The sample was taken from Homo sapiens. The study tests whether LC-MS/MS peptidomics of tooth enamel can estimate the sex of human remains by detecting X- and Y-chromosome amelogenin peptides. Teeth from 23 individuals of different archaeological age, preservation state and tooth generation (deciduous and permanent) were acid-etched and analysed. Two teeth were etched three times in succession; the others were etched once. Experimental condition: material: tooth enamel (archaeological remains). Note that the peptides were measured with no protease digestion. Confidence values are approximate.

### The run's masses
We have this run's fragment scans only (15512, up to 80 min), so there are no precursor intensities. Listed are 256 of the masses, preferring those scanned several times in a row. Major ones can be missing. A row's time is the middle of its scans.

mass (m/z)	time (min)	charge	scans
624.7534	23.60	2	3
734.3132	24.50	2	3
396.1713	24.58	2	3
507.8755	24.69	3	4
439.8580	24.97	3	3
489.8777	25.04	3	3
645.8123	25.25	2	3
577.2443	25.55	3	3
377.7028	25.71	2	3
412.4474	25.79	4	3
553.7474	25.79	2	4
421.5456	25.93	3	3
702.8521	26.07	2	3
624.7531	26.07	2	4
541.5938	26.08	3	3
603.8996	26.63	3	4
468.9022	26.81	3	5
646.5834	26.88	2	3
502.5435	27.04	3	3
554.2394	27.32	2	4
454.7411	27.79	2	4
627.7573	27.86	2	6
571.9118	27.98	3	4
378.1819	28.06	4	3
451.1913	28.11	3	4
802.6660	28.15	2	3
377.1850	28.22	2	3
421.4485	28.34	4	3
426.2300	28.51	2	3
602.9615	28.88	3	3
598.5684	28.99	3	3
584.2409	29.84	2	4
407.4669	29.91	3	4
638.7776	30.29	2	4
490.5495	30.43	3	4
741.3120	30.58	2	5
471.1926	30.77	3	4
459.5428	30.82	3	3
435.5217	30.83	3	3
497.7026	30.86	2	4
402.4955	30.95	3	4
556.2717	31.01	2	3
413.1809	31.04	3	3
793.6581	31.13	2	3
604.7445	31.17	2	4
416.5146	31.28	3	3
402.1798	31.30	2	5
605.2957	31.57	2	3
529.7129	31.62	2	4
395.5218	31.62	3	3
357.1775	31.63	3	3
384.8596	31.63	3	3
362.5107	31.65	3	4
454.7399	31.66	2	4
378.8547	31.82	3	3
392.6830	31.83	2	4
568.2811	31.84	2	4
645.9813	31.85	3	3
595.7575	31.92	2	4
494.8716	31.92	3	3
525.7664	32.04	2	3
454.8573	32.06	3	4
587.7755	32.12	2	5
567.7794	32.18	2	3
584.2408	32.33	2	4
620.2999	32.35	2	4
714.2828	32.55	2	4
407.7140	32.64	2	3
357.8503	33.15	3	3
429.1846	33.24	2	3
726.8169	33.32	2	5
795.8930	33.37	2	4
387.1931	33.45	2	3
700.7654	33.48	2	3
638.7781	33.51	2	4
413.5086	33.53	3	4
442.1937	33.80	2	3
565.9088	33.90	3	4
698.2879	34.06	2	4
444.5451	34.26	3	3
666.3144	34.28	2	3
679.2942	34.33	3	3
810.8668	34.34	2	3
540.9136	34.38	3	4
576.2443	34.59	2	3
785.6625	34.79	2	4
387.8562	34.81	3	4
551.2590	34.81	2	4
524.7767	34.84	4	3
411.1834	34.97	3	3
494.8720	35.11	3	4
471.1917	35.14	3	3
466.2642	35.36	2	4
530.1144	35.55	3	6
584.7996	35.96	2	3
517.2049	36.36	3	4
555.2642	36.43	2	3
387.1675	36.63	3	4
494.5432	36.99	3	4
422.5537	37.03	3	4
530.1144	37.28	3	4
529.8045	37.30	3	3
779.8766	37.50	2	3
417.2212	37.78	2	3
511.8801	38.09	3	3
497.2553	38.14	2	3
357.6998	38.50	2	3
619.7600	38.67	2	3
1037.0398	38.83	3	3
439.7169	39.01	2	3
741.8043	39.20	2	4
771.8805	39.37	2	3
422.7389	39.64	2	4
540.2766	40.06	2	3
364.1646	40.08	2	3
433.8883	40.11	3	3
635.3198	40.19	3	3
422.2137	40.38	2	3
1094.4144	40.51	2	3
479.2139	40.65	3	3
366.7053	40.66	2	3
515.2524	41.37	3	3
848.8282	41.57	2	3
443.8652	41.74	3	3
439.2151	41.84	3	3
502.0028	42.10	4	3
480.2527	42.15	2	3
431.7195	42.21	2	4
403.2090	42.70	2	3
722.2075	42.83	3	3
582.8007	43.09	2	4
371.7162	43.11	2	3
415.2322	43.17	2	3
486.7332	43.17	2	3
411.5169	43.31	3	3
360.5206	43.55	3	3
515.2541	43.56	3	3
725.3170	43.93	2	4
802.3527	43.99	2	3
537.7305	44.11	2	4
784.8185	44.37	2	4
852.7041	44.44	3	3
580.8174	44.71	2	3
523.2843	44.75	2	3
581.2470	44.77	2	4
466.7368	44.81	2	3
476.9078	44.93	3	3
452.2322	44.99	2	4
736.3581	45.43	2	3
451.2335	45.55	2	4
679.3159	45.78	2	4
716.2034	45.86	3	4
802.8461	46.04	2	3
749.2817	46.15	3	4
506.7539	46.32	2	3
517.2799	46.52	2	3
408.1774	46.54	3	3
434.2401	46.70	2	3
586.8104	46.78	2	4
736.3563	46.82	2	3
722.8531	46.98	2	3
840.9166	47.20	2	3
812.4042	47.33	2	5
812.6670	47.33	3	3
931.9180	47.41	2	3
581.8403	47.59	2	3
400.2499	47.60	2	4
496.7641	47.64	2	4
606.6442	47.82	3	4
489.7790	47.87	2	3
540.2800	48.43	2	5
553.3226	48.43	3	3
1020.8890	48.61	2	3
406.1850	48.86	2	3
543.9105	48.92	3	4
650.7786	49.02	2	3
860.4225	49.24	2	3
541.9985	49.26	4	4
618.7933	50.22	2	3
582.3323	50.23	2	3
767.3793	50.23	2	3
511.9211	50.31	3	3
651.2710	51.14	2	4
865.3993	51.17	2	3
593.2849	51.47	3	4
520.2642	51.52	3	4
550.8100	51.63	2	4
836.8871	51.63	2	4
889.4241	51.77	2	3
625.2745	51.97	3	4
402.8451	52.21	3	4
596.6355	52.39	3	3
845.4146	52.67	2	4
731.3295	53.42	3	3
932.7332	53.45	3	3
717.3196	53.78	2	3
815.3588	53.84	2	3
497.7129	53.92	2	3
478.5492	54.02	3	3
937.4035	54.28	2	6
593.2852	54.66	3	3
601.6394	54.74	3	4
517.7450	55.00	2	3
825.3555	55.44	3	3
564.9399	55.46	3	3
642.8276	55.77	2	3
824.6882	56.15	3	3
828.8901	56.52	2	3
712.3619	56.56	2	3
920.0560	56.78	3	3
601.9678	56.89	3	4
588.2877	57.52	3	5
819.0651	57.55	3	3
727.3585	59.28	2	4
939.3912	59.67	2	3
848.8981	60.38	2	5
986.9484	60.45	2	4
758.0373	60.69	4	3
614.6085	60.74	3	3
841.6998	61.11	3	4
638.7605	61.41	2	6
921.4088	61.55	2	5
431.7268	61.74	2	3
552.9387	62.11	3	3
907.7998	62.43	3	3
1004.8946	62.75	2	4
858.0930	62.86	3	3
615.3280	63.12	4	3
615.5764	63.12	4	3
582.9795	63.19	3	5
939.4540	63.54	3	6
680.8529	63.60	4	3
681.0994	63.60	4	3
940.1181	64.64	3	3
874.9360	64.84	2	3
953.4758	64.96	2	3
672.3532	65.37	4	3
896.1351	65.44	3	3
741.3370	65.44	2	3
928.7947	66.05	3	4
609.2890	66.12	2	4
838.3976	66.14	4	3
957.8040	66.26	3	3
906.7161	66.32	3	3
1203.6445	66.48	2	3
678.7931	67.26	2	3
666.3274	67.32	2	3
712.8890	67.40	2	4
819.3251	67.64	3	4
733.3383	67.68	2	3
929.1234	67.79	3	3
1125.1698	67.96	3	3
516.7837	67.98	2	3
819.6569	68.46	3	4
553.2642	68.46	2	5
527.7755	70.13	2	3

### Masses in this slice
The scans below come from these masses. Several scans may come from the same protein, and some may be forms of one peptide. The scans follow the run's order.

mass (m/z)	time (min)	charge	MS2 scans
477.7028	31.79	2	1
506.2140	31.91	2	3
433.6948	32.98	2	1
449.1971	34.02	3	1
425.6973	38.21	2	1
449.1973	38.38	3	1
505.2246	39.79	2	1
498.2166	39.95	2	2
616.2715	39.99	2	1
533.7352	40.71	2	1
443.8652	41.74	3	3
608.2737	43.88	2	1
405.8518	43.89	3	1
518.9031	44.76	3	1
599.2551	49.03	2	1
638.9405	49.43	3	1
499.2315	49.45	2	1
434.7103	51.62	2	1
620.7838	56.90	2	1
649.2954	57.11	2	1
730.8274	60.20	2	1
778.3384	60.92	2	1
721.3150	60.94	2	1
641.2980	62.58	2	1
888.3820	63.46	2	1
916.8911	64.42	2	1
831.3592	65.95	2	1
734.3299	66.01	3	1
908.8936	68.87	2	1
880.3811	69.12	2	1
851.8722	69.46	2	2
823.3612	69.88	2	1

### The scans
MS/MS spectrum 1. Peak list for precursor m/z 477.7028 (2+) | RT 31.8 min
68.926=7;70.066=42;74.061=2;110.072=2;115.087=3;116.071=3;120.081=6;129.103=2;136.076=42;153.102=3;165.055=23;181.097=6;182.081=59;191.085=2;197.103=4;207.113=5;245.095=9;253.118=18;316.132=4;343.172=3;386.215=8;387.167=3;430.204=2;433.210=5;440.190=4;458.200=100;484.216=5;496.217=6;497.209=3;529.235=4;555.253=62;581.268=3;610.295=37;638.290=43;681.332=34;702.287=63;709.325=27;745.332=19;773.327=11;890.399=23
Assigned peaks: 182.081 y1 +Y, 253.118 y2 +A, 497.209 y4 +PM(ox), 343.172 b3 +GRE, 458.200 b4 +D, 555.253 b5 +P, 702.287 b6 +M(ox), 773.327 b7 +A, 387.167 b7++, 433.210 y4-CH4SO, 197.103 b2-NH3, 440.190 b4-H2O, 638.290 b6-CH4SO, 709.325 b7-CH4SO, 430.204 a4, 745.332 a7, 245.095 internal PM(ox), 316.132 internal PM(ox)A, 70.066 Imm-P, 136.076 Imm-Y
Proposed sequence: GREDPM(ox)AY
Probability correct: 99%
Other contenders: -
From: Ameloblastin (AMBN, Q9NP70)

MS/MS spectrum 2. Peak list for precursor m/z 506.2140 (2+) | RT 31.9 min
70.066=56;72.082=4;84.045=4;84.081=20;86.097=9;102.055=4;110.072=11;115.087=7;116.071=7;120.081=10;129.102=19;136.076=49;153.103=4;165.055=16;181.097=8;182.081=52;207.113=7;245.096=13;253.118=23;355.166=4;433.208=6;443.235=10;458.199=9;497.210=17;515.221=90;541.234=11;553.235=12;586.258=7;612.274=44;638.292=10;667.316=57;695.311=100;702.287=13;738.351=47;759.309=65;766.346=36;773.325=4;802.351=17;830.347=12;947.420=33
Relative to scan 1, this peptide measures about 57.02 Da heavier. Recurring here: that scan's y1, y2 and y4. Shifted by that mass: scan 1's b4 to 515.221 (b5 here), b5 to 612.274 (b6 here), b6 to 759.309 (b7 here), b7 to 830.347 (b8 here).
Assigned peaks: 182.081 y1 +Y, 253.118 y2 +A, 497.210 y4 +PM(ox), 515.221 b5, 612.274 b6 +P, 759.309 b7 +M(ox), 830.347 b8 +A, 433.208 y4-CH4SO, 695.311 b7-CH4SO, 766.346 b8-CH4SO, 802.351 a8, 245.096 internal PM(ox), 458.199 internal GRED, 70.066 Imm-P, 84.045 Imm-E-H2O, 102.055 Imm-E, 136.076 Imm-Y
Proposed sequence: GGREDPM(ox)AY
Probability correct: 85%
Other contenders: -
From: Ameloblastin (AMBN, Q9NP70)

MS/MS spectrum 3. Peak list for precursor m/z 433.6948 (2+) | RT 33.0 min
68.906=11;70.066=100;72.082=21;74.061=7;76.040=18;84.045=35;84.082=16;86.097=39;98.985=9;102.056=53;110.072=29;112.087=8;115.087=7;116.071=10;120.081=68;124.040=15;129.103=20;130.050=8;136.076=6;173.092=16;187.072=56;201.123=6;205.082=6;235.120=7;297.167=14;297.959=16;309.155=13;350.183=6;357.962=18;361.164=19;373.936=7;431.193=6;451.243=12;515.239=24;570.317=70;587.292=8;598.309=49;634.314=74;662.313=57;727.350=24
Assigned peaks: 76.040 y1 +G, 205.082 y2 +E, 361.164 b3 +GM(ox)R, 515.239 b5 +PG, 662.313 b6 +F, 187.072 y2-H2O, 297.167 b3-CH4SO, 451.243 b5-CH4SO, 598.309 b6-CH4SO, 727.350 b7-CH4SO, 634.314 a6, 431.193 internal PGFE, 70.066 Imm-P, 84.045 Imm-E-H2O, 102.056 Imm-E, 112.087 Imm-R-NH3, 120.081 Imm-F
Proposed sequence: GM(ox)RPGFEG
Probability correct: 99%
Other contenders: -
From: Ameloblastin (AMBN, Q9NP70)

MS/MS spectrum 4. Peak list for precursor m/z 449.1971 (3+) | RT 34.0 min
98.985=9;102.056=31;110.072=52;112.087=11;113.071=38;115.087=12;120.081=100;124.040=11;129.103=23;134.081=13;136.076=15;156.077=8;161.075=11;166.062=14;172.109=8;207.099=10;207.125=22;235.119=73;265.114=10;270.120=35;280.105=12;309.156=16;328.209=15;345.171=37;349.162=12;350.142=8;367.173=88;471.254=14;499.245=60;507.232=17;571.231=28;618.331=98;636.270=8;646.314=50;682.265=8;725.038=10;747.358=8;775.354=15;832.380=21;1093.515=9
Assigned peaks: 270.120 y2 +HN, 367.173 y3 +P, 571.231 y5 +GM(ox), 345.171 b3 +GMR, 499.245 b5 +PG, 646.314 b6 +F, 775.354 b7 +E, 832.380 b8 +G, 349.162 y3-H2O, 507.232 y5-CH4SO, 682.265 y6-H2O, 1093.515 y10-CH4SO, 636.270 y11-NH3++, 161.075 a2, 471.254 a5, 747.358 a7, 207.125 internal PH-CO, 235.119 internal PH, 102.056 Imm-E, 110.072 Imm-H, 112.087 Imm-R-NH3, 120.081 Imm-F
Proposed sequence: GMRPGFEGM(ox)PHN
Probability correct: 99%
Other contenders: -
From: Ameloblastin (AMBN, Q9NP70)

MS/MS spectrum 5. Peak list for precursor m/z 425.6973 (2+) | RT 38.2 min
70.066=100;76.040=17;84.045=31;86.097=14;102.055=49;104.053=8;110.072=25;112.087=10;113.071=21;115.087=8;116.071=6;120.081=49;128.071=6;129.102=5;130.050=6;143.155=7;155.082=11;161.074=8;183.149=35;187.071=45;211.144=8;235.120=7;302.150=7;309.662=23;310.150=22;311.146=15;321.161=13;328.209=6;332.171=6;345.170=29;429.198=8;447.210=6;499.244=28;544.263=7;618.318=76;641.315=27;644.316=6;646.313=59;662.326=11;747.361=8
Compared with scan 3, the neutral mass is about 16.00 Da lighter. The peaks in common include that scan's y1. Shifted by that mass: scan 3's b3 to 345.170, b5 to 499.244, b6 to 646.313.
Assigned peaks: 76.040 y1 +G, 662.326 y6, 345.170 b3 +GMR, 499.244 b5 +PG, 646.313 b6 +F, 187.071 y2-H2O, 644.316 y6-H2O, 161.074 a2, 618.318 a6, 155.082 internal PG, 302.150 internal PGF, 70.066 Imm-P, 84.045 Imm-E-H2O, 102.055 Imm-E, 104.053 Imm-M, 112.087 Imm-R-NH3, 120.081 Imm-F
Proposed sequence: GMRPGFEG
Probability correct: 98%
Other contenders: -
From: Ameloblastin (AMBN, Q9NP70)

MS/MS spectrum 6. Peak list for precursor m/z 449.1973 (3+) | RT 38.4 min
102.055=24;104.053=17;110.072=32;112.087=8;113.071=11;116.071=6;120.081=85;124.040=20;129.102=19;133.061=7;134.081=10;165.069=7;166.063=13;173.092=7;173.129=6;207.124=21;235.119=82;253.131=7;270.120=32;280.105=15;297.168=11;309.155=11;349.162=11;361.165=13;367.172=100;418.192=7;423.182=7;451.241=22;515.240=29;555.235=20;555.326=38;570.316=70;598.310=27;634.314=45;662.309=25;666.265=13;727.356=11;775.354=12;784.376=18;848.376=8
Relative to scan 3, this peptide measures about 479.20 Da heavier. The peaks in common include scan 3's b3, b5 and b6. Moved by the same mass: that scan's y1 to 555.235 (y5 here).
Assigned peaks: 133.061 y1 +N, 270.120 y2 +H, 367.172 y3 +P, 555.235 y5 +GM, 361.165 b3 +GM(ox)R, 515.240 b5 +PG, 662.309 b6 +F, 848.376 b8 +EG, 349.162 y3-H2O, 666.265 y6-H2O, 297.168 b3-CH4SO, 451.241 b5-CH4SO, 598.310 b6-CH4SO, 727.356 b7-CH4SO, 784.376 b8-CH4SO, 634.314 a6, 207.124 internal PH-CO, 235.119 internal PH, 423.182 internal GMPH, 102.055 Imm-E, 104.053 Imm-M, 110.072 Imm-H, 112.087 Imm-R-NH3, 120.081 Imm-F
Proposed sequence: GM(ox)RPGFEGMPHN
Probability correct: 99%
Other contenders: -
From: Ameloblastin (AMBN, Q9NP70)

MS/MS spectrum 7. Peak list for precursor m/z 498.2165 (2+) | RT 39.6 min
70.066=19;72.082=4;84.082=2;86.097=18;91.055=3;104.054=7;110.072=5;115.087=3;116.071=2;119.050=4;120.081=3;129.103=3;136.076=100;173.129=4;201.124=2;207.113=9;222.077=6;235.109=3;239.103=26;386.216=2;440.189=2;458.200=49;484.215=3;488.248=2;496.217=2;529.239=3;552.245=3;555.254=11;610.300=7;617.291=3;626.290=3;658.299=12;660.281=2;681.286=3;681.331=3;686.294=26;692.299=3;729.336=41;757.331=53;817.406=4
Assigned peaks: 239.103 y2 +YG, 458.200 b4, 555.254 b5 +P, 686.294 b6 +M, 757.331 b7 +A, 440.189 b4-H2O, 658.299 a6, 729.336 a7, 207.113 internal AY-CO, 235.109 internal AY, 70.066 Imm-P, 104.054 Imm-M, 136.076 Imm-Y
Proposed sequence: GREDPMAYG
Probability correct: 98%
Other contenders: -
From: Ameloblastin (AMBN, Q9NP70)

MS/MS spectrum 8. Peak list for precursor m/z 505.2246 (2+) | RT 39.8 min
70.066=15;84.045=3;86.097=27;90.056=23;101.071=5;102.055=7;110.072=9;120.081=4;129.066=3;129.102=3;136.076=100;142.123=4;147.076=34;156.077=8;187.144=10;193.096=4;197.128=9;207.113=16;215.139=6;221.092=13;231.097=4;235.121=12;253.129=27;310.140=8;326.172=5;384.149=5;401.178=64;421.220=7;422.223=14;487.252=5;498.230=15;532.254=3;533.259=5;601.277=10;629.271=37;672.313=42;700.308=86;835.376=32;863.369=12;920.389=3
Assigned peaks: 90.056 y1 +A, 147.076 y2 +G, 310.140 y3 +Y, 401.178 b3 +RED, 498.230 b4 +P, 629.271 b5 +M, 700.308 b6 +A, 863.369 b7 +Y, 920.389 b8 +G, 129.066 y2-H2O, 384.149 b3-NH3, 601.277 a5, 672.313 a6, 835.376 a7, 193.096 internal YG-CO, 221.092 internal YG, 70.066 Imm-P, 84.045 Imm-E-H2O, 102.055 Imm-E, 136.076 Imm-Y
Proposed sequence: REDPMAYGA
Probability correct: 99%
Other contenders: -
From: Ameloblastin (AMBN, Q9NP70)

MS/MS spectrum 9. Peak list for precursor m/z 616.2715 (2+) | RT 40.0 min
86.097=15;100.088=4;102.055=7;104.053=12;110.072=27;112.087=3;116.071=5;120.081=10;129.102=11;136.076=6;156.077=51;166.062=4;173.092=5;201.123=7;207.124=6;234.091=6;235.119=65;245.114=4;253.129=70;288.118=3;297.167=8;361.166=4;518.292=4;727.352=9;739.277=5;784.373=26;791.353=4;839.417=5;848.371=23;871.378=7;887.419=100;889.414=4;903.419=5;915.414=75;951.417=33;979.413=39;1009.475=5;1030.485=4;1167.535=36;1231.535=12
Against scan 6, the neutral mass is about 114.04 Da lighter. The peaks in common include that scan's b3 and b8. Shifted by that mass: scan 6's y2 to 156.077 (y1 here), y3 to 253.129 (y2 here).
Assigned peaks: 156.077 y1 +H, 253.129 y2 +P, 871.378 y8, 361.166 b3 +GM(ox)R, 791.353 b7, 848.371 b8 +G, 979.413 b9 +M, 235.119 y2-H2O, 1009.475 y9-H2O, 297.167 b3-CH4SO, 727.352 b7-CH4SO, 784.373 b8-CH4SO, 915.414 b9-CH4SO, 951.417 a9, 1231.535 parent, 102.055 Imm-E, 104.053 Imm-M, 110.072 Imm-H, 112.087 Imm-R-NH3, 120.081 Imm-F
Proposed sequence: GM(ox)RPGFEGMPH
Probability correct: 99%
Other contenders: -
From: Ameloblastin (AMBN, Q9NP70)

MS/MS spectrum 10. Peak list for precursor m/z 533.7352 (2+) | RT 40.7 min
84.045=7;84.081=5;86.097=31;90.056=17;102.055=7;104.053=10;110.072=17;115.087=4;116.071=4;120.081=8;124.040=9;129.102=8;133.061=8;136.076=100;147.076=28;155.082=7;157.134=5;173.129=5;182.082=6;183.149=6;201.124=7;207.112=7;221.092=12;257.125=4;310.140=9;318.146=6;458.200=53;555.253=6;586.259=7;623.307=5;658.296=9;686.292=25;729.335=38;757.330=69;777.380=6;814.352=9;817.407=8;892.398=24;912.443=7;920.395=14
Compared with scan 8, this peptide measures about 57.02 Da heavier. Recurring here: scan 8's y1, y2 and y3. Shifted by that mass: that scan's b3 to 458.200 (b4 here), b4 to 555.253 (b5 here), b5 to 686.292 (b6 here), b6 to 757.330 (b7 here), b7 to 920.395 (b8 here).
Assigned peaks: 90.056 y1 +A, 147.076 y2 +G, 310.140 y3 +Y, 458.200 b4, 555.253 b5 +P, 686.292 b6 +M, 757.330 b7 +A, 920.395 b8 +Y, 658.296 a6, 729.335 a7, 892.398 a8, 221.092 internal YG, 84.045 Imm-E-H2O, 102.055 Imm-E, 104.053 Imm-M, 136.076 Imm-Y
Proposed sequence: GREDPMAYGA
Probability correct: 99%
Other contenders: -
From: Ameloblastin (AMBN, Q9NP70)

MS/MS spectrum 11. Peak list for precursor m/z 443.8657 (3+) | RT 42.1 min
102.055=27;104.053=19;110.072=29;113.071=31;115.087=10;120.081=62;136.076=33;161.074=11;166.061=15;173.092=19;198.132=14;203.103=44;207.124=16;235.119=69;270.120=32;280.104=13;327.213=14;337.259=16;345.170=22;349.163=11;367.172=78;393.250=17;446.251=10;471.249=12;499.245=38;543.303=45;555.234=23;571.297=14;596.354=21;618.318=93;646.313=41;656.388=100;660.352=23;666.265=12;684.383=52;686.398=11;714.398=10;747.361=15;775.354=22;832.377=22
Relative to scan 4, the neutral mass is about 15.99 Da lighter. Recurring here: scan 4's b3, b5, b6, b7, b8, y2 and y3. Moved by the same mass: that scan's y5 to 555.234.
Assigned peaks: 270.120 y2 +HN, 367.172 y3 +P, 555.234 y5 +GM, 345.170 b3 +GMR, 499.245 b5 +PG, 646.313 b6 +F, 775.354 b7 +E, 832.377 b8 +G, 349.163 y3-H2O, 666.265 y6-H2O, 161.074 a2, 471.249 a5, 618.318 a6, 747.361 a7, 102.055 Imm-E, 104.053 Imm-M, 110.072 Imm-H, 120.081 Imm-F
Proposed sequence: GMRPGFEGMPHN
Probability correct: 99%
Other contenders: -
From: Ameloblastin (AMBN, Q9NP70)

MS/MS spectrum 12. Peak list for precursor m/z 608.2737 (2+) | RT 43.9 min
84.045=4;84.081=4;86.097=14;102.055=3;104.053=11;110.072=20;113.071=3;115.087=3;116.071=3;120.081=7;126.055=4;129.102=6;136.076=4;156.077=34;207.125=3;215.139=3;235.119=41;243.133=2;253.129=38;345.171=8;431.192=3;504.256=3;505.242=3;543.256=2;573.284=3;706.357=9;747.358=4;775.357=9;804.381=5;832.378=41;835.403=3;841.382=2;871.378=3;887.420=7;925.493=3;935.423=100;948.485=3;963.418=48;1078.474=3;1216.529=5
Against scan 9, the neutral mass is about 16.00 Da lighter. The peaks in common include that scan's y1, y2 and y8. Shifted by that mass: that scan's b3 to 345.171, b7 to 775.357, b8 to 832.378, b9 to 963.418.
Assigned peaks: 156.077 y1 +H, 253.129 y2 +P, 871.378 y8, 345.171 b3 +GMR, 775.357 b7, 832.378 b8 +G, 963.418 b9 +M, 235.119 y2-H2O, 505.242 y9-H2O++, 747.358 a7, 804.381 a8, 935.423 a9, 431.192 internal PGFE, 84.045 Imm-E-H2O, 102.055 Imm-E, 104.053 Imm-M, 110.072 Imm-H, 120.081 Imm-F
Proposed sequence: GMRPGFEGMPH
Probability correct: 99%
Other contenders: -
From: Ameloblastin (AMBN, Q9NP70)

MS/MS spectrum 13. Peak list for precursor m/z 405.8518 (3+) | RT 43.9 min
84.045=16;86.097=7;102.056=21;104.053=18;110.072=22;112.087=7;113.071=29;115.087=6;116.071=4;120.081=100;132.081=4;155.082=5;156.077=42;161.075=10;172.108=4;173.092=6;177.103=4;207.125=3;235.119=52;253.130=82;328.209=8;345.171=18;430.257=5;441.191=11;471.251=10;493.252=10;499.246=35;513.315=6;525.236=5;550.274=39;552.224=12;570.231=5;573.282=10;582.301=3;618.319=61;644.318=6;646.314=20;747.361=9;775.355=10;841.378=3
Same neutral mass as scan 12, in a different charge state and at about the same time. Recurring here: scan 12's b3, b7, y1 and y2.
Assigned peaks: 156.077 y1 +H, 253.130 y2 +P, 441.191 y4 +GM, 570.231 y5 +E, 345.171 b3 +GMR, 499.246 b5 +PG, 646.314 b6 +F, 775.355 b7 +E, 235.119 y2-H2O, 552.224 y5-H2O, 161.075 a2, 471.251 a5, 618.319 a6, 747.361 a7, 155.082 internal PG, 84.045 Imm-E-H2O, 102.056 Imm-E, 104.053 Imm-M, 110.072 Imm-H, 112.087 Imm-R-NH3, 120.081 Imm-F
Proposed sequence: GMRPGFEGMPH
Probability correct: 99%
Other contenders: -
From: Ameloblastin (AMBN, Q9NP70)

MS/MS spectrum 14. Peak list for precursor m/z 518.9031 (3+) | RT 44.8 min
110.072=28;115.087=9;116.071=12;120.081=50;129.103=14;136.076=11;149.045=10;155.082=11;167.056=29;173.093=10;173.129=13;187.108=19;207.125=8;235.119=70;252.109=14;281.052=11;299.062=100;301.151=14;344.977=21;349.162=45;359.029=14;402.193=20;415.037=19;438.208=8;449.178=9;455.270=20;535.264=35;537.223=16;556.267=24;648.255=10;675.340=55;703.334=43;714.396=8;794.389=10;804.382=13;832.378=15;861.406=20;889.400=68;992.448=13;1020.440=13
Assigned peaks: 187.108 y2 +PA, 301.151 y3 +N, 438.208 y4 +H, 535.264 y5 +P, 402.193 b4, 556.267 b6 +PG, 703.334 b7 +F, 832.378 b8 +E, 889.400 b9 +G, 1020.440 b10 +M, 675.340 a7, 804.382 a8, 861.406 a9, 992.448 a10, 349.162 internal PHN, 110.072 Imm-H, 120.081 Imm-F
Proposed sequence: GGMRPGFEGMPHNPA
Probability correct: 99%
Other contenders: -
From: Ameloblastin (AMBN, Q9NP70)

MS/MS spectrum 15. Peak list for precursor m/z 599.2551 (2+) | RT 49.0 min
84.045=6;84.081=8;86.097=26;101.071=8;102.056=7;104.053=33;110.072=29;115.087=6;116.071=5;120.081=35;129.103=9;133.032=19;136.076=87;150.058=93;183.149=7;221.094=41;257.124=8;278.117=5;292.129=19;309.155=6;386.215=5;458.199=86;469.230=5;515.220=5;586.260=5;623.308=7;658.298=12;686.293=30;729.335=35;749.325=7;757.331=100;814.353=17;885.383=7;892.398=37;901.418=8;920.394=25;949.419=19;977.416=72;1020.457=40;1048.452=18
Compared with scan 10, the neutral mass is about 131.04 Da heavier. Shared peaks include that scan's b4, b6, b7 and b8. Moved by the same mass: scan 10's y1 to 221.094 (y2 here), y2 to 278.117 (y3 here).
Assigned peaks: 150.058 y1 +M, 221.094 y2 +A, 278.117 y3 +G, 458.199 b4, 686.293 b6 +PM, 757.331 b7 +A, 920.394 b8 +Y, 977.416 b9 +G, 1048.452 b10 +A, 658.298 a6, 729.335 a7, 892.398 a8, 949.419 a9, 1020.457 a10, 292.129 internal AYG, 84.045 Imm-E-H2O, 102.056 Imm-E, 104.053 Imm-M, 136.076 Imm-Y
Proposed sequence: GREDPMAYGAM
Probability correct: 99%
Other contenders: -
From: Ameloblastin (AMBN, Q9NP70)

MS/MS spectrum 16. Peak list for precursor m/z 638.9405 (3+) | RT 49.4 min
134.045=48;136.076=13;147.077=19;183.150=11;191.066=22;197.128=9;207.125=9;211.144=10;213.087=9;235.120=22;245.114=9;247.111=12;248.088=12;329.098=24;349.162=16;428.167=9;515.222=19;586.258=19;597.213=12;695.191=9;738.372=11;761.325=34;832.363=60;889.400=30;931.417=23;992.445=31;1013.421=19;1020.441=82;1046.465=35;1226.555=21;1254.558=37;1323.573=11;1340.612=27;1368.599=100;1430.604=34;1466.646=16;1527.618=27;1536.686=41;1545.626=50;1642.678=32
Assigned peaks: 134.045 y1 +D, 191.066 y2 +G, 248.088 y3 +G, 889.400 b9, 1020.441 b10 +M, 1254.558 b12 +PH, 1368.599 b13 +N, 1536.686 b15 +PA, 992.445 a10, 1226.555 a12, 207.125 internal PH-CO, 235.120 internal PH, 349.162 internal PHN
Proposed sequence: GGMRPGFEGMPHNPAMGGD
Probability correct: 99%
Other contenders: -
From: Ameloblastin (AMBN, Q9NP70)

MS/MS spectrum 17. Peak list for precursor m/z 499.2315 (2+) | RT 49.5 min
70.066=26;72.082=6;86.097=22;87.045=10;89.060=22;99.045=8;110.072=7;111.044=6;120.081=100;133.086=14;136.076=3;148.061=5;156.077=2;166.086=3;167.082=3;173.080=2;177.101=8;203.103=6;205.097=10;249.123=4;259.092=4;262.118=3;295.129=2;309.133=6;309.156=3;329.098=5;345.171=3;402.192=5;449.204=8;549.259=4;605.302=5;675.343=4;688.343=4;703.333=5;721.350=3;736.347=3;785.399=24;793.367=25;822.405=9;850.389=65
Assigned peaks: 148.061 y1 +E, 295.129 y2 +F, 449.204 y4 +PG, 605.302 y5 +R, 736.347 y6 +M, 793.367 y7 +G, 205.097 b2 +FG, 262.118 b3 +G, 549.259 b5 +MR, 703.333 b7 +PG, 177.101 a2, 675.343 a7, 345.171 internal GMR, 402.192 internal GGMR, 70.066 Imm-P, 120.081 Imm-F
Proposed sequence: FGGMRPGFE
Probability correct: 99%
Other contenders: -
From: Ameloblastin (AMBN, Q9NP70)

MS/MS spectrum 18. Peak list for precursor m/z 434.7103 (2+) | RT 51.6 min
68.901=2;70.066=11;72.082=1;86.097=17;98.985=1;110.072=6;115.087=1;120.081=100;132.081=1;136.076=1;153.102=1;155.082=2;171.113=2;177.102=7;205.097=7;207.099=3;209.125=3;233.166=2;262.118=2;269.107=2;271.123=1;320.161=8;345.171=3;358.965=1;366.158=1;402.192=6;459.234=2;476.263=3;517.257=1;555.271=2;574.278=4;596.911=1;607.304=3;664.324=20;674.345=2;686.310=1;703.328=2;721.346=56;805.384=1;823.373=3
Relative to scan 17, this peptide measures about 129.04 Da lighter. The peaks in common include scan 17's b2 and b3. Moved by the same mass: scan 17's y4 to 320.161 (y3 here), y5 to 476.263 (y4 here), y6 to 607.304 (y5 here), y7 to 664.324 (y6 here).
Assigned peaks: 320.161 y3 +PGF, 476.263 y4 +R, 607.304 y5 +M, 664.324 y6 +G, 721.346 y7 +G, 205.097 b2 +FG, 262.118 b3 +G, 459.234 y4-NH3, 686.310 b7-NH3, 177.102 a2, 155.082 internal PG, 345.171 internal GMR, 402.192 internal GGMR, 70.066 Imm-P, 120.081 Imm-F
Proposed sequence: FGGMRPGF
Probability correct: 99%
Other contenders: -
From: Ameloblastin (AMBN, Q9NP70)

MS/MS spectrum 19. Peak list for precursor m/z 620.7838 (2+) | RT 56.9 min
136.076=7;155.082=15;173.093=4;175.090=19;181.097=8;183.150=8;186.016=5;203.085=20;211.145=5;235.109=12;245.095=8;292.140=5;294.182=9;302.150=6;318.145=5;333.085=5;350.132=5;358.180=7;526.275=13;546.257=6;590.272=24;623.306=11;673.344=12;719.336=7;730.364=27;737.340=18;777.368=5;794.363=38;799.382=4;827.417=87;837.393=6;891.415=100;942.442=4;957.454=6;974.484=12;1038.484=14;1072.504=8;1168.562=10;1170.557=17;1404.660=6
Assigned peaks: 173.093 y2 +PG, 590.272 y6, 737.340 y7 +F, 794.363 y8 +G, 891.415 y9 +P, 1038.484 y10 +F, 203.085 b2 +AM, 155.082 y2-H2O, 526.275 y6-CH4SO, 673.344 y7-CH4SO, 730.364 y8-CH4SO, 827.417 y9-CH4SO, 974.484 y10-CH4SO, 175.090 a2, 302.150 internal FPG
Proposed sequence: AMFPGFGGM(ox)RPG
Probability correct: 99%
Other contenders: -
From: Ameloblastin (AMBN, Q9NP70)

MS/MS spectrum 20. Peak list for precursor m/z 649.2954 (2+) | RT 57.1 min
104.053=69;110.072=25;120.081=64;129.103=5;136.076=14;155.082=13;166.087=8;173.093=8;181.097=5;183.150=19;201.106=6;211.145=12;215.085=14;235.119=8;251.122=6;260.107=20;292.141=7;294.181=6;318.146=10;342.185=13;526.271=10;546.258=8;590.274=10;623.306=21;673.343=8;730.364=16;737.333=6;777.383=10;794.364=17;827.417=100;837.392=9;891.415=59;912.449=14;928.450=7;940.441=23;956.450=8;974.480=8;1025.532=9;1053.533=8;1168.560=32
Compared with scan 19, this peptide measures about 57.02 Da heavier. The peaks in common include that scan's y2, y6, y8 and y9. Moved by the same mass: that scan's b2 to 260.107 (b3 here).
Assigned peaks: 173.093 y2 +PG, 590.274 y6, 794.364 y8 +GF, 891.415 y9 +P, 260.107 b3 +GAM, 155.082 y2-H2O, 526.271 y6-CH4SO, 673.343 y7-CH4SO, 730.364 y8-CH4SO, 827.417 y9-CH4SO, 974.480 y10-CH4SO, 104.053 Imm-M, 120.081 Imm-F
Proposed sequence: GAMFPGFGGM(ox)RPG
Probability correct: 99%
Other contenders: -
From: Ameloblastin (AMBN, Q9NP70)

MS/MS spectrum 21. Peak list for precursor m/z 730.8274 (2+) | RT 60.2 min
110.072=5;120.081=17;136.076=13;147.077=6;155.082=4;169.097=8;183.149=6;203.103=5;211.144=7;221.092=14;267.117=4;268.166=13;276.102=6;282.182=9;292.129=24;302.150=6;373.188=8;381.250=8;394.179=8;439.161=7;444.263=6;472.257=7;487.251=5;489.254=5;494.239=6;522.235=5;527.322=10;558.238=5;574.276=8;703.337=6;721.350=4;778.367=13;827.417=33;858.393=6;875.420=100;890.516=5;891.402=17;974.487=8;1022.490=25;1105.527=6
Assigned peaks: 574.276 y6, 721.350 y7 +F, 778.367 y8 +G, 875.420 y9 +P, 1022.490 y10 +F, 221.092 b2 +YG, 292.129 b3 +A, 439.161 b4 +M(ox), 155.082 y2-H2O, 858.393 y9-NH3, 1105.527 y11-CH4SO, 522.235 b5-CH4SO, 276.102 internal GAM(ox), 302.150 internal FPG, 120.081 Imm-F, 136.076 Imm-Y
Proposed sequence: YGAM(ox)FPGFGGMRPG
Probability correct: 99%
Other contenders: -
From: Ameloblastin (AMBN, Q9NP70)

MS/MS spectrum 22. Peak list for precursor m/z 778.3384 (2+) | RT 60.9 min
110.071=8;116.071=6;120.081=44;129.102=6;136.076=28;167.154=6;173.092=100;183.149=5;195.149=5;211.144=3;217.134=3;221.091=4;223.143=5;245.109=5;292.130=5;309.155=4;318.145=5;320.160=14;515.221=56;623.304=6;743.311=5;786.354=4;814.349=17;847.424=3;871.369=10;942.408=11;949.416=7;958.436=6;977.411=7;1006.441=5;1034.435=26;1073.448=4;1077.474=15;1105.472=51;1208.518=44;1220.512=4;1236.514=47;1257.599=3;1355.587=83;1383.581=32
Assigned peaks: 173.092 y2 +PG, 320.160 y3 +F, 515.221 b5, 743.311 b7 +PM, 814.349 b8 +A, 977.411 b9 +Y, 1034.435 b10 +G, 1105.472 b11 +A, 1236.514 b12 +M, 1383.581 b13 +F, 786.354 a8, 949.416 a9, 1006.441 a10, 1077.474 a11, 1208.518 a12, 1355.587 a13, 221.091 internal YG, 292.130 internal AYG, 120.081 Imm-F, 136.076 Imm-Y
Proposed sequence: GGREDPMAYGAMFPG
Probability correct: 99%
Other contenders: -
From: Ameloblastin (AMBN, Q9NP70)

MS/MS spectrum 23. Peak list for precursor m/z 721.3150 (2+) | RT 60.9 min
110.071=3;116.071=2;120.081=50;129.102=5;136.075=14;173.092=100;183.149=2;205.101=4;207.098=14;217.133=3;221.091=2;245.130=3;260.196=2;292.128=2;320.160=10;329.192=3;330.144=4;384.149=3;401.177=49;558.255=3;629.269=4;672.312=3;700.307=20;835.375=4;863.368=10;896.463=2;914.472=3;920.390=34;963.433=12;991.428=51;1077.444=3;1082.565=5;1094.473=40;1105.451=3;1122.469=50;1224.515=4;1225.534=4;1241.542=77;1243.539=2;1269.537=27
Compared with scan 22, this peptide measures about 114.05 Da lighter. Shared peaks include that scan's y2 and y3. Shifted by that mass: that scan's b5 to 401.177 (b3 here), b7 to 629.269 (b5 here), b8 to 700.307 (b6 here), b9 to 863.368 (b7 here), b10 to 920.390 (b8 here).
Assigned peaks: 173.092 y2 +PG, 320.160 y3 +F, 401.177 b3 +RED, 629.269 b5 +PM, 700.307 b6 +A, 863.368 b7 +Y, 920.390 b8 +G, 991.428 b9 +A, 1122.469 b10 +M, 1269.537 b11 +F, 384.149 b3-NH3, 1105.451 b10-NH3, 672.312 a6, 835.375 a7, 963.433 a9, 1094.473 a10, 1241.542 a11, 217.133 internal FP-CO, 221.091 internal YG, 245.130 internal FP, 292.128 internal AYG, 120.081 Imm-F, 136.075 Imm-Y
Proposed sequence: REDPMAYGAMFPG
Probability correct: 99%
Other contenders: -
From: Ameloblastin (AMBN, Q9NP70)

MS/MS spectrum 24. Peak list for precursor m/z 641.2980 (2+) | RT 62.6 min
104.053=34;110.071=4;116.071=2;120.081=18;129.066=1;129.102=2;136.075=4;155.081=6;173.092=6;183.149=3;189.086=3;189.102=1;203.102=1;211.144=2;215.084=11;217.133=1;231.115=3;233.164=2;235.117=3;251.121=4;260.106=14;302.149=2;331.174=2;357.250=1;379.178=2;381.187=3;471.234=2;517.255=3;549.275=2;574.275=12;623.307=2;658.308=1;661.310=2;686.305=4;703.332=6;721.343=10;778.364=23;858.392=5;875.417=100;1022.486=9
Against scan 20, the neutral mass is about 15.99 Da lighter. Shared peaks include that scan's b3 and y2. Moved by the same mass: that scan's y6 to 574.275, y8 to 778.364, y9 to 875.417.
Assigned peaks: 173.092 y2 +PG, 517.255 y5 +GMR, 574.275 y6 +G, 721.343 y7 +F, 778.364 y8 +G, 875.417 y9 +P, 1022.486 y10 +F, 129.066 b2 +GA, 260.106 b3 +M, 155.081 y2-H2O, 858.392 y9-NH3, 302.149 internal FPG, 104.053 Imm-M, 120.081 Imm-F
Proposed sequence: GAMFPGFGGMRPG
Probability correct: 99%
Other contenders: -
From: Ameloblastin (AMBN, Q9NP70)

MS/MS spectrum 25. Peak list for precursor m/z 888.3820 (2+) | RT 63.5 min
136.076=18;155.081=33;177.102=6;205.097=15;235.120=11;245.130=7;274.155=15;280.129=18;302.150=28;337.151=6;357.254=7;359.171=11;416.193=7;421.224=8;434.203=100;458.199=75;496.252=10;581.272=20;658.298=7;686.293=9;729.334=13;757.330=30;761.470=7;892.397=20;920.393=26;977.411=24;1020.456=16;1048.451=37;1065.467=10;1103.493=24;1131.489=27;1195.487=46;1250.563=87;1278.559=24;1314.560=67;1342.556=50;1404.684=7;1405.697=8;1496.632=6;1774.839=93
Relative to scan 15, the neutral mass is about 578.25 Da heavier. Recurring here: that scan's b4, b6, b7, b8, b9 and b10.
Assigned peaks: 280.129 y3 +FGG, 337.151 y4 +G, 434.203 y5 +P, 581.272 y6 +F, 458.199 b4, 686.293 b6 +PM, 757.330 b7 +A, 920.393 b8 +Y, 977.411 b9 +G, 1048.451 b10 +A, 1195.487 b11 +M(ox), 1342.556 b12 +F, 1496.632 b14 +PG, 1131.489 b11-CH4SO, 1278.559 b12-CH4SO, 658.298 a6, 729.334 a7, 892.397 a8, 1020.456 a10, 1314.560 a12, 155.081 internal PG, 177.102 internal GF-CO, 205.097 internal GF, 245.130 internal FP, 302.150 internal FPG, 359.171 internal PGFG, 136.076 Imm-Y
Proposed sequence: GREDPMAYGAM(ox)FPGFGG
Probability correct: 99%
Other contenders: -
From: Ameloblastin (AMBN, Q9NP70)

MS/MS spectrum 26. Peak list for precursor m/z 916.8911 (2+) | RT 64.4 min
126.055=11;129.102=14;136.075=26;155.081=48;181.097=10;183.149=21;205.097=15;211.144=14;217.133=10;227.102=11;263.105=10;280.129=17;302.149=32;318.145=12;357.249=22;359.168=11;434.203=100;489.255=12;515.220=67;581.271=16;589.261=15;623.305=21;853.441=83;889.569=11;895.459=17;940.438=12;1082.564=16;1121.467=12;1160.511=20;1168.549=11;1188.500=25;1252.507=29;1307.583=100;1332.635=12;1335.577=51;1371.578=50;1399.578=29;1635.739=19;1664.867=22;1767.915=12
Against scan 25, the neutral mass is about 57.02 Da heavier. The peaks in common include scan 25's y3, y5 and y6. Moved by the same mass: that scan's b4 to 515.220 (b5 here), b11 to 1252.507 (b12 here), b12 to 1399.578 (b13 here).
Assigned peaks: 280.129 y3 +FGG, 434.203 y5 +PG, 581.271 y6 +F, 515.220 b5, 1121.467 b11, 1252.507 b12 +M, 1399.578 b13 +F, 1335.577 b13-CH4SO, 1371.578 a13, 302.149 internal FPG, 359.168 internal PGFG, 136.075 Imm-Y
Proposed sequence: GGREDPM(ox)AYGAMFPGFGG
Probability correct: 85%
Other contenders: -
From: Ameloblastin (AMBN, Q9NP70)

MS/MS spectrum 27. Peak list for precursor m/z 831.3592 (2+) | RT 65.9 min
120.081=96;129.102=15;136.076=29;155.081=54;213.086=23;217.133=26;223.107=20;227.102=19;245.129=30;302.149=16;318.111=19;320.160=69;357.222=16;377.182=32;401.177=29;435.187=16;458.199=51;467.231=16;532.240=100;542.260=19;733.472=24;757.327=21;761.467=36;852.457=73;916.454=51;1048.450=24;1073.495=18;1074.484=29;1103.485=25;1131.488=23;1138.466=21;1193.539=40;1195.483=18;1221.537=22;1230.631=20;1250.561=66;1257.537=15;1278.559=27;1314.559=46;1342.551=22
Compared with scan 25, the neutral mass is about 114.05 Da lighter. Shared peaks include scan 25's b4, b7, b10, b11 and b12. Shifted by that mass: that scan's y4 to 223.107 (y2 here), y5 to 320.160 (y3 here), y6 to 467.231 (y4 here).
Assigned peaks: 223.107 y2 +GF, 320.160 y3 +P, 467.231 y4 +F, 458.199 b4, 757.327 b7 +PMA, 1048.450 b10 +YGA, 1195.483 b11 +M(ox), 1342.551 b12 +F, 302.149 y3-H2O, 1131.488 b11-CH4SO, 1278.559 b12-CH4SO, 1314.559 a12, 401.177 internal RED, 120.081 Imm-F, 136.076 Imm-Y
Proposed sequence: GREDPMAYGAM(ox)FPGF
Probability correct: 90%
Other contenders: -
From: Ameloblastin (AMBN, Q9NP70)

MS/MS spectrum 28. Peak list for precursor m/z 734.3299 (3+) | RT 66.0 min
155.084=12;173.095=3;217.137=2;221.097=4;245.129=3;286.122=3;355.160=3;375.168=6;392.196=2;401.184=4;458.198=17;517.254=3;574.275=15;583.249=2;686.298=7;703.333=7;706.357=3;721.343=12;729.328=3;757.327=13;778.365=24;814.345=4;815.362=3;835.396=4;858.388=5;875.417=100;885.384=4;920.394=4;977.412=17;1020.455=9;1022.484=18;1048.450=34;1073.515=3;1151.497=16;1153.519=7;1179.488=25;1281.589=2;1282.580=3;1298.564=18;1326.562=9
Against scan 24, the neutral mass is about 919.39 Da heavier. Shared peaks include scan 24's y5, y6, y7, y8, y9 and y10. Moved by the same mass: that scan's b2 to 1048.450 (b10 here), b3 to 1179.488 (b11 here).
Assigned peaks: 517.254 y5, 574.275 y6 +G, 721.343 y7 +F, 778.365 y8 +G, 875.417 y9 +P, 1022.484 y10 +F, 1153.519 y11 +M, 1281.589 y13 +GA, 458.198 b4, 757.327 b7 +PMA, 920.394 b8 +Y, 977.412 b9 +G, 1048.450 b10 +A, 1179.488 b11 +M, 1326.562 b12 +F, 858.388 y9-NH3, 729.328 a7, 1020.455 a10, 1151.497 a11, 1298.564 a12, 245.129 internal FP
Proposed sequence: GREDPMAYGAMFPGFGGMRPG
Probability correct: 99%
Other contenders: -
From: Ameloblastin (AMBN, Q9NP70)

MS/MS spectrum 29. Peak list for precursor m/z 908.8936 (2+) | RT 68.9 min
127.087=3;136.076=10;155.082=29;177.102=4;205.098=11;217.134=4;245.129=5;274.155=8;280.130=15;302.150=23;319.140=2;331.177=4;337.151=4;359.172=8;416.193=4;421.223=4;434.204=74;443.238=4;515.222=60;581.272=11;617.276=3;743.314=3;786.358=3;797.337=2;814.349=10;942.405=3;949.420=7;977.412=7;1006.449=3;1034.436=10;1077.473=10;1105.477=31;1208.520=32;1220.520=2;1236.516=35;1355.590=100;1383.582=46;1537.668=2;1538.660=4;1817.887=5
Compared with scan 26, this peptide measures about 16.00 Da lighter. Shared peaks include scan 26's b5, y3, y5 and y6. Shifted by that mass: scan 26's b11 to 1105.477, b12 to 1236.516, b13 to 1383.582.
Assigned peaks: 280.130 y3 +FGG, 337.151 y4 +G, 434.204 y5 +P, 581.272 y6 +F, 515.222 b5, 743.314 b7 +PM, 814.349 b8 +A, 977.412 b9 +Y, 1034.436 b10 +G, 1105.477 b11 +A, 1236.516 b12 +M, 1383.582 b13 +F, 1537.668 b15 +PG, 319.140 y4-H2O, 786.358 a8, 949.420 a9, 1006.449 a10, 1077.473 a11, 1208.520 a12, 1355.590 a13, 127.087 internal PG-CO, 155.082 internal PG, 177.102 internal GF-CO, 205.098 internal GF, 217.134 internal FP-CO, 245.129 internal FP, 302.150 internal FPG, 359.172 internal PGFG, 136.076 Imm-Y, 1538.660 b15 13C
Proposed sequence: GGREDPMAYGAMFPGFGG
Probability correct: 99%
Other contenders: -
From: Ameloblastin (AMBN, Q9NP70)

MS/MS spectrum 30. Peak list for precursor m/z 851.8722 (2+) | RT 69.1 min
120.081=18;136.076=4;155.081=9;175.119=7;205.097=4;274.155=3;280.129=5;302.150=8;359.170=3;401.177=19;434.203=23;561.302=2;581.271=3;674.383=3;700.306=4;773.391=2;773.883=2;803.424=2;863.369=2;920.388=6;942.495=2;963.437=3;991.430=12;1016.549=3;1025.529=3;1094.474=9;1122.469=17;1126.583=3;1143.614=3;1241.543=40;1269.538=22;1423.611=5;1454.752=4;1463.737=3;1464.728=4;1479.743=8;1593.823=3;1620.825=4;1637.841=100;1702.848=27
Compared with scan 29, this peptide measures about 114.04 Da lighter. Shared peaks include that scan's y3, y5 and y6. Moved by the same mass: scan 29's b5 to 401.177 (b3 here), b8 to 700.306 (b6 here), b9 to 863.369 (b7 here), b10 to 920.388 (b8 here), b11 to 991.430 (b9 here).
Assigned peaks: 280.129 y3 +FGG, 434.203 y5 +PG, 581.271 y6 +F, 401.177 b3 +RED, 700.306 b6 +PMA, 863.369 b7 +Y, 920.388 b8 +G, 991.430 b9 +A, 1122.469 b10 +M, 1269.538 b11 +F, 1423.611 b13 +PG, 963.437 a9, 1094.474 a10, 1241.543 a11, 302.150 internal FPG, 359.170 internal PGFG, 120.081 Imm-F, 136.076 Imm-Y
Proposed sequence: REDPMAYGAMFPGFGG
Probability correct: 99%
Other contenders: -
From: Ameloblastin (AMBN, Q9NP70)

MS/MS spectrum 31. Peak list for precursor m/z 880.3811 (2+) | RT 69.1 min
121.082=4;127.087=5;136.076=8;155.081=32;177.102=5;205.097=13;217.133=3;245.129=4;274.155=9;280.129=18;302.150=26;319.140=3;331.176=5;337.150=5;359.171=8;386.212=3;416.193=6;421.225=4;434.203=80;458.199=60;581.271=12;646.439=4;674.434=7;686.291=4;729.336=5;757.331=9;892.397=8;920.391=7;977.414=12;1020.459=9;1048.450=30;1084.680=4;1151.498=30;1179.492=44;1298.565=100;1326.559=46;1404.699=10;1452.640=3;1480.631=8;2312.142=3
Relative to scan 25, this peptide measures about 16.00 Da lighter. The peaks in common include scan 25's b7, b8, b9, b10, y3, y4, y5 and y6. Shifted by that mass: scan 25's b11 to 1179.492, b12 to 1326.559, b14 to 1480.631.
Assigned peaks: 280.129 y3 +FGG, 337.150 y4 +G, 434.203 y5 +P, 581.271 y6 +F, 458.199 b4, 686.291 b6 +PM, 757.331 b7 +A, 920.391 b8 +Y, 977.414 b9 +G, 1048.450 b10 +A, 1179.492 b11 +M, 1326.559 b12 +F, 1480.631 b14 +PG, 319.140 y4-H2O, 729.336 a7, 892.397 a8, 1020.459 a10, 1151.498 a11, 1298.565 a12, 1452.640 a14, 127.087 internal PG-CO, 155.081 internal PG, 177.102 internal GF-CO, 205.097 internal GF, 217.133 internal FP-CO, 245.129 internal FP, 302.150 internal FPG, 359.171 internal PGFG, 136.076 Imm-Y
Proposed sequence: GREDPMAYGAMFPGFGG
Probability correct: 99%
Other contenders: -
From: Ameloblastin (AMBN, Q9NP70)

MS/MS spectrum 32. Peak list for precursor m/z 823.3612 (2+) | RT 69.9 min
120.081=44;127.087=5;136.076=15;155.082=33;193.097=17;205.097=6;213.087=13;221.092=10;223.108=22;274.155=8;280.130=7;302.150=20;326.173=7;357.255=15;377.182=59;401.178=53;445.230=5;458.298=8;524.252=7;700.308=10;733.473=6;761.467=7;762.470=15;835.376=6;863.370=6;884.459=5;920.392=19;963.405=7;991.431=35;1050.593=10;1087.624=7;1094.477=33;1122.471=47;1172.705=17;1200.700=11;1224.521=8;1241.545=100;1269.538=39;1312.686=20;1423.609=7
Relative to scan 30, the neutral mass is about 57.02 Da lighter. Recurring here: scan 30's b3, b6, b7, b8, b9, b10, b11 and b13. Shifted by that mass: that scan's y3 to 223.108 (y2 here), y5 to 377.182 (y4 here), y6 to 524.252 (y5 here).
Assigned peaks: 223.108 y2 +FG, 280.130 y3 +G, 377.182 y4 +P, 524.252 y5 +F, 401.178 b3 +RED, 700.308 b6 +PMA, 863.370 b7 +Y, 920.392 b8 +G, 991.431 b9 +A, 1122.471 b10 +M, 1269.538 b11 +F, 1423.609 b13 +PG, 205.097 y2-H2O, 835.376 a7, 1094.477 a10, 1241.545 a11, 127.087 internal PG-CO, 155.082 internal PG, 193.097 internal YG-CO, 213.087 internal DP, 221.092 internal YG, 302.150 internal FPG, 120.081 Imm-F, 136.076 Imm-Y
Proposed sequence: REDPMAYGAMFPGFG
Probability correct: 99%
Other contenders: -
From: Ameloblastin (AMBN, Q9NP70)

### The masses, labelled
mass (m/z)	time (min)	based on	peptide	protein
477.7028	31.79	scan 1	GREDPM(ox)AY	AMBN
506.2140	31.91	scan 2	GGREDPM(ox)AY	AMBN
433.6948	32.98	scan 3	GM(ox)RPGFEG	AMBN
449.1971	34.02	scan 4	GMRPGFEGM(ox)PHN	AMBN
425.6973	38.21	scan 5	GMRPGFEG	AMBN
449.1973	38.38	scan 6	GM(ox)RPGFEGMPHN	AMBN
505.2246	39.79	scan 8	REDPMAYGA	AMBN
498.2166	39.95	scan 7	GREDPMAYG	AMBN
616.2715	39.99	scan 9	GM(ox)RPGFEGMPH	AMBN
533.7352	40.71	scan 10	GREDPMAYGA	AMBN
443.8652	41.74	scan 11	GMRPGFEGMPHN	AMBN
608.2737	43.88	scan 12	GMRPGFEGMPH	AMBN
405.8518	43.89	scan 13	GMRPGFEGMPH	AMBN
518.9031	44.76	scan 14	GGMRPGFEGMPHNPA	AMBN
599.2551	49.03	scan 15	GREDPMAYGAM	AMBN
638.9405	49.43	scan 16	GGMRPGFEGMPHNPAMGGD	AMBN
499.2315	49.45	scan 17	FGGMRPGFE	AMBN
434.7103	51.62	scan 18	FGGMRPGF	AMBN
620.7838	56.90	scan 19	AMFPGFGGM(ox)RPG	AMBN
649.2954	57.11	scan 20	GAMFPGFGGM(ox)RPG	AMBN
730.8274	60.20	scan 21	YGAM(ox)FPGFGGMRPG	AMBN
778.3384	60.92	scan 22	GGREDPMAYGAMFPG	AMBN
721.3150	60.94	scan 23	REDPMAYGAMFPG	AMBN
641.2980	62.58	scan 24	GAMFPGFGGMRPG	AMBN
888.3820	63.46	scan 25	GREDPMAYGAM(ox)FPGFGG	AMBN
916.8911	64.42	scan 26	GGREDPM(ox)AYGAMFPGFGG	AMBN
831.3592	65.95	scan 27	GREDPMAYGAM(ox)FPGF	AMBN
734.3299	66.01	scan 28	GREDPMAYGAMFPGFGGMRPG	AMBN
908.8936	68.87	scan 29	GGREDPMAYGAMFPGFGG	AMBN
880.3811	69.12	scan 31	GREDPMAYGAMFPGFGG	AMBN
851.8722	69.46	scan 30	REDPMAYGAMFPGFGG	AMBN
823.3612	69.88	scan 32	REDPMAYGAMFPGFG	AMBN

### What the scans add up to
- Scans 1, 2, 3, 4, 5, 6, 7, 8, 9, 10, 11, 12, 13, 14, 15, 16, 17, 18, 19, 20, 21, 22, 23, 24, 25, 26, 27, 28, 29, 30, 31 and 32: 24 peptides of Ameloblastin (AMBN, Q9NP70). These scans cover residues 267-301 of its 447 residues.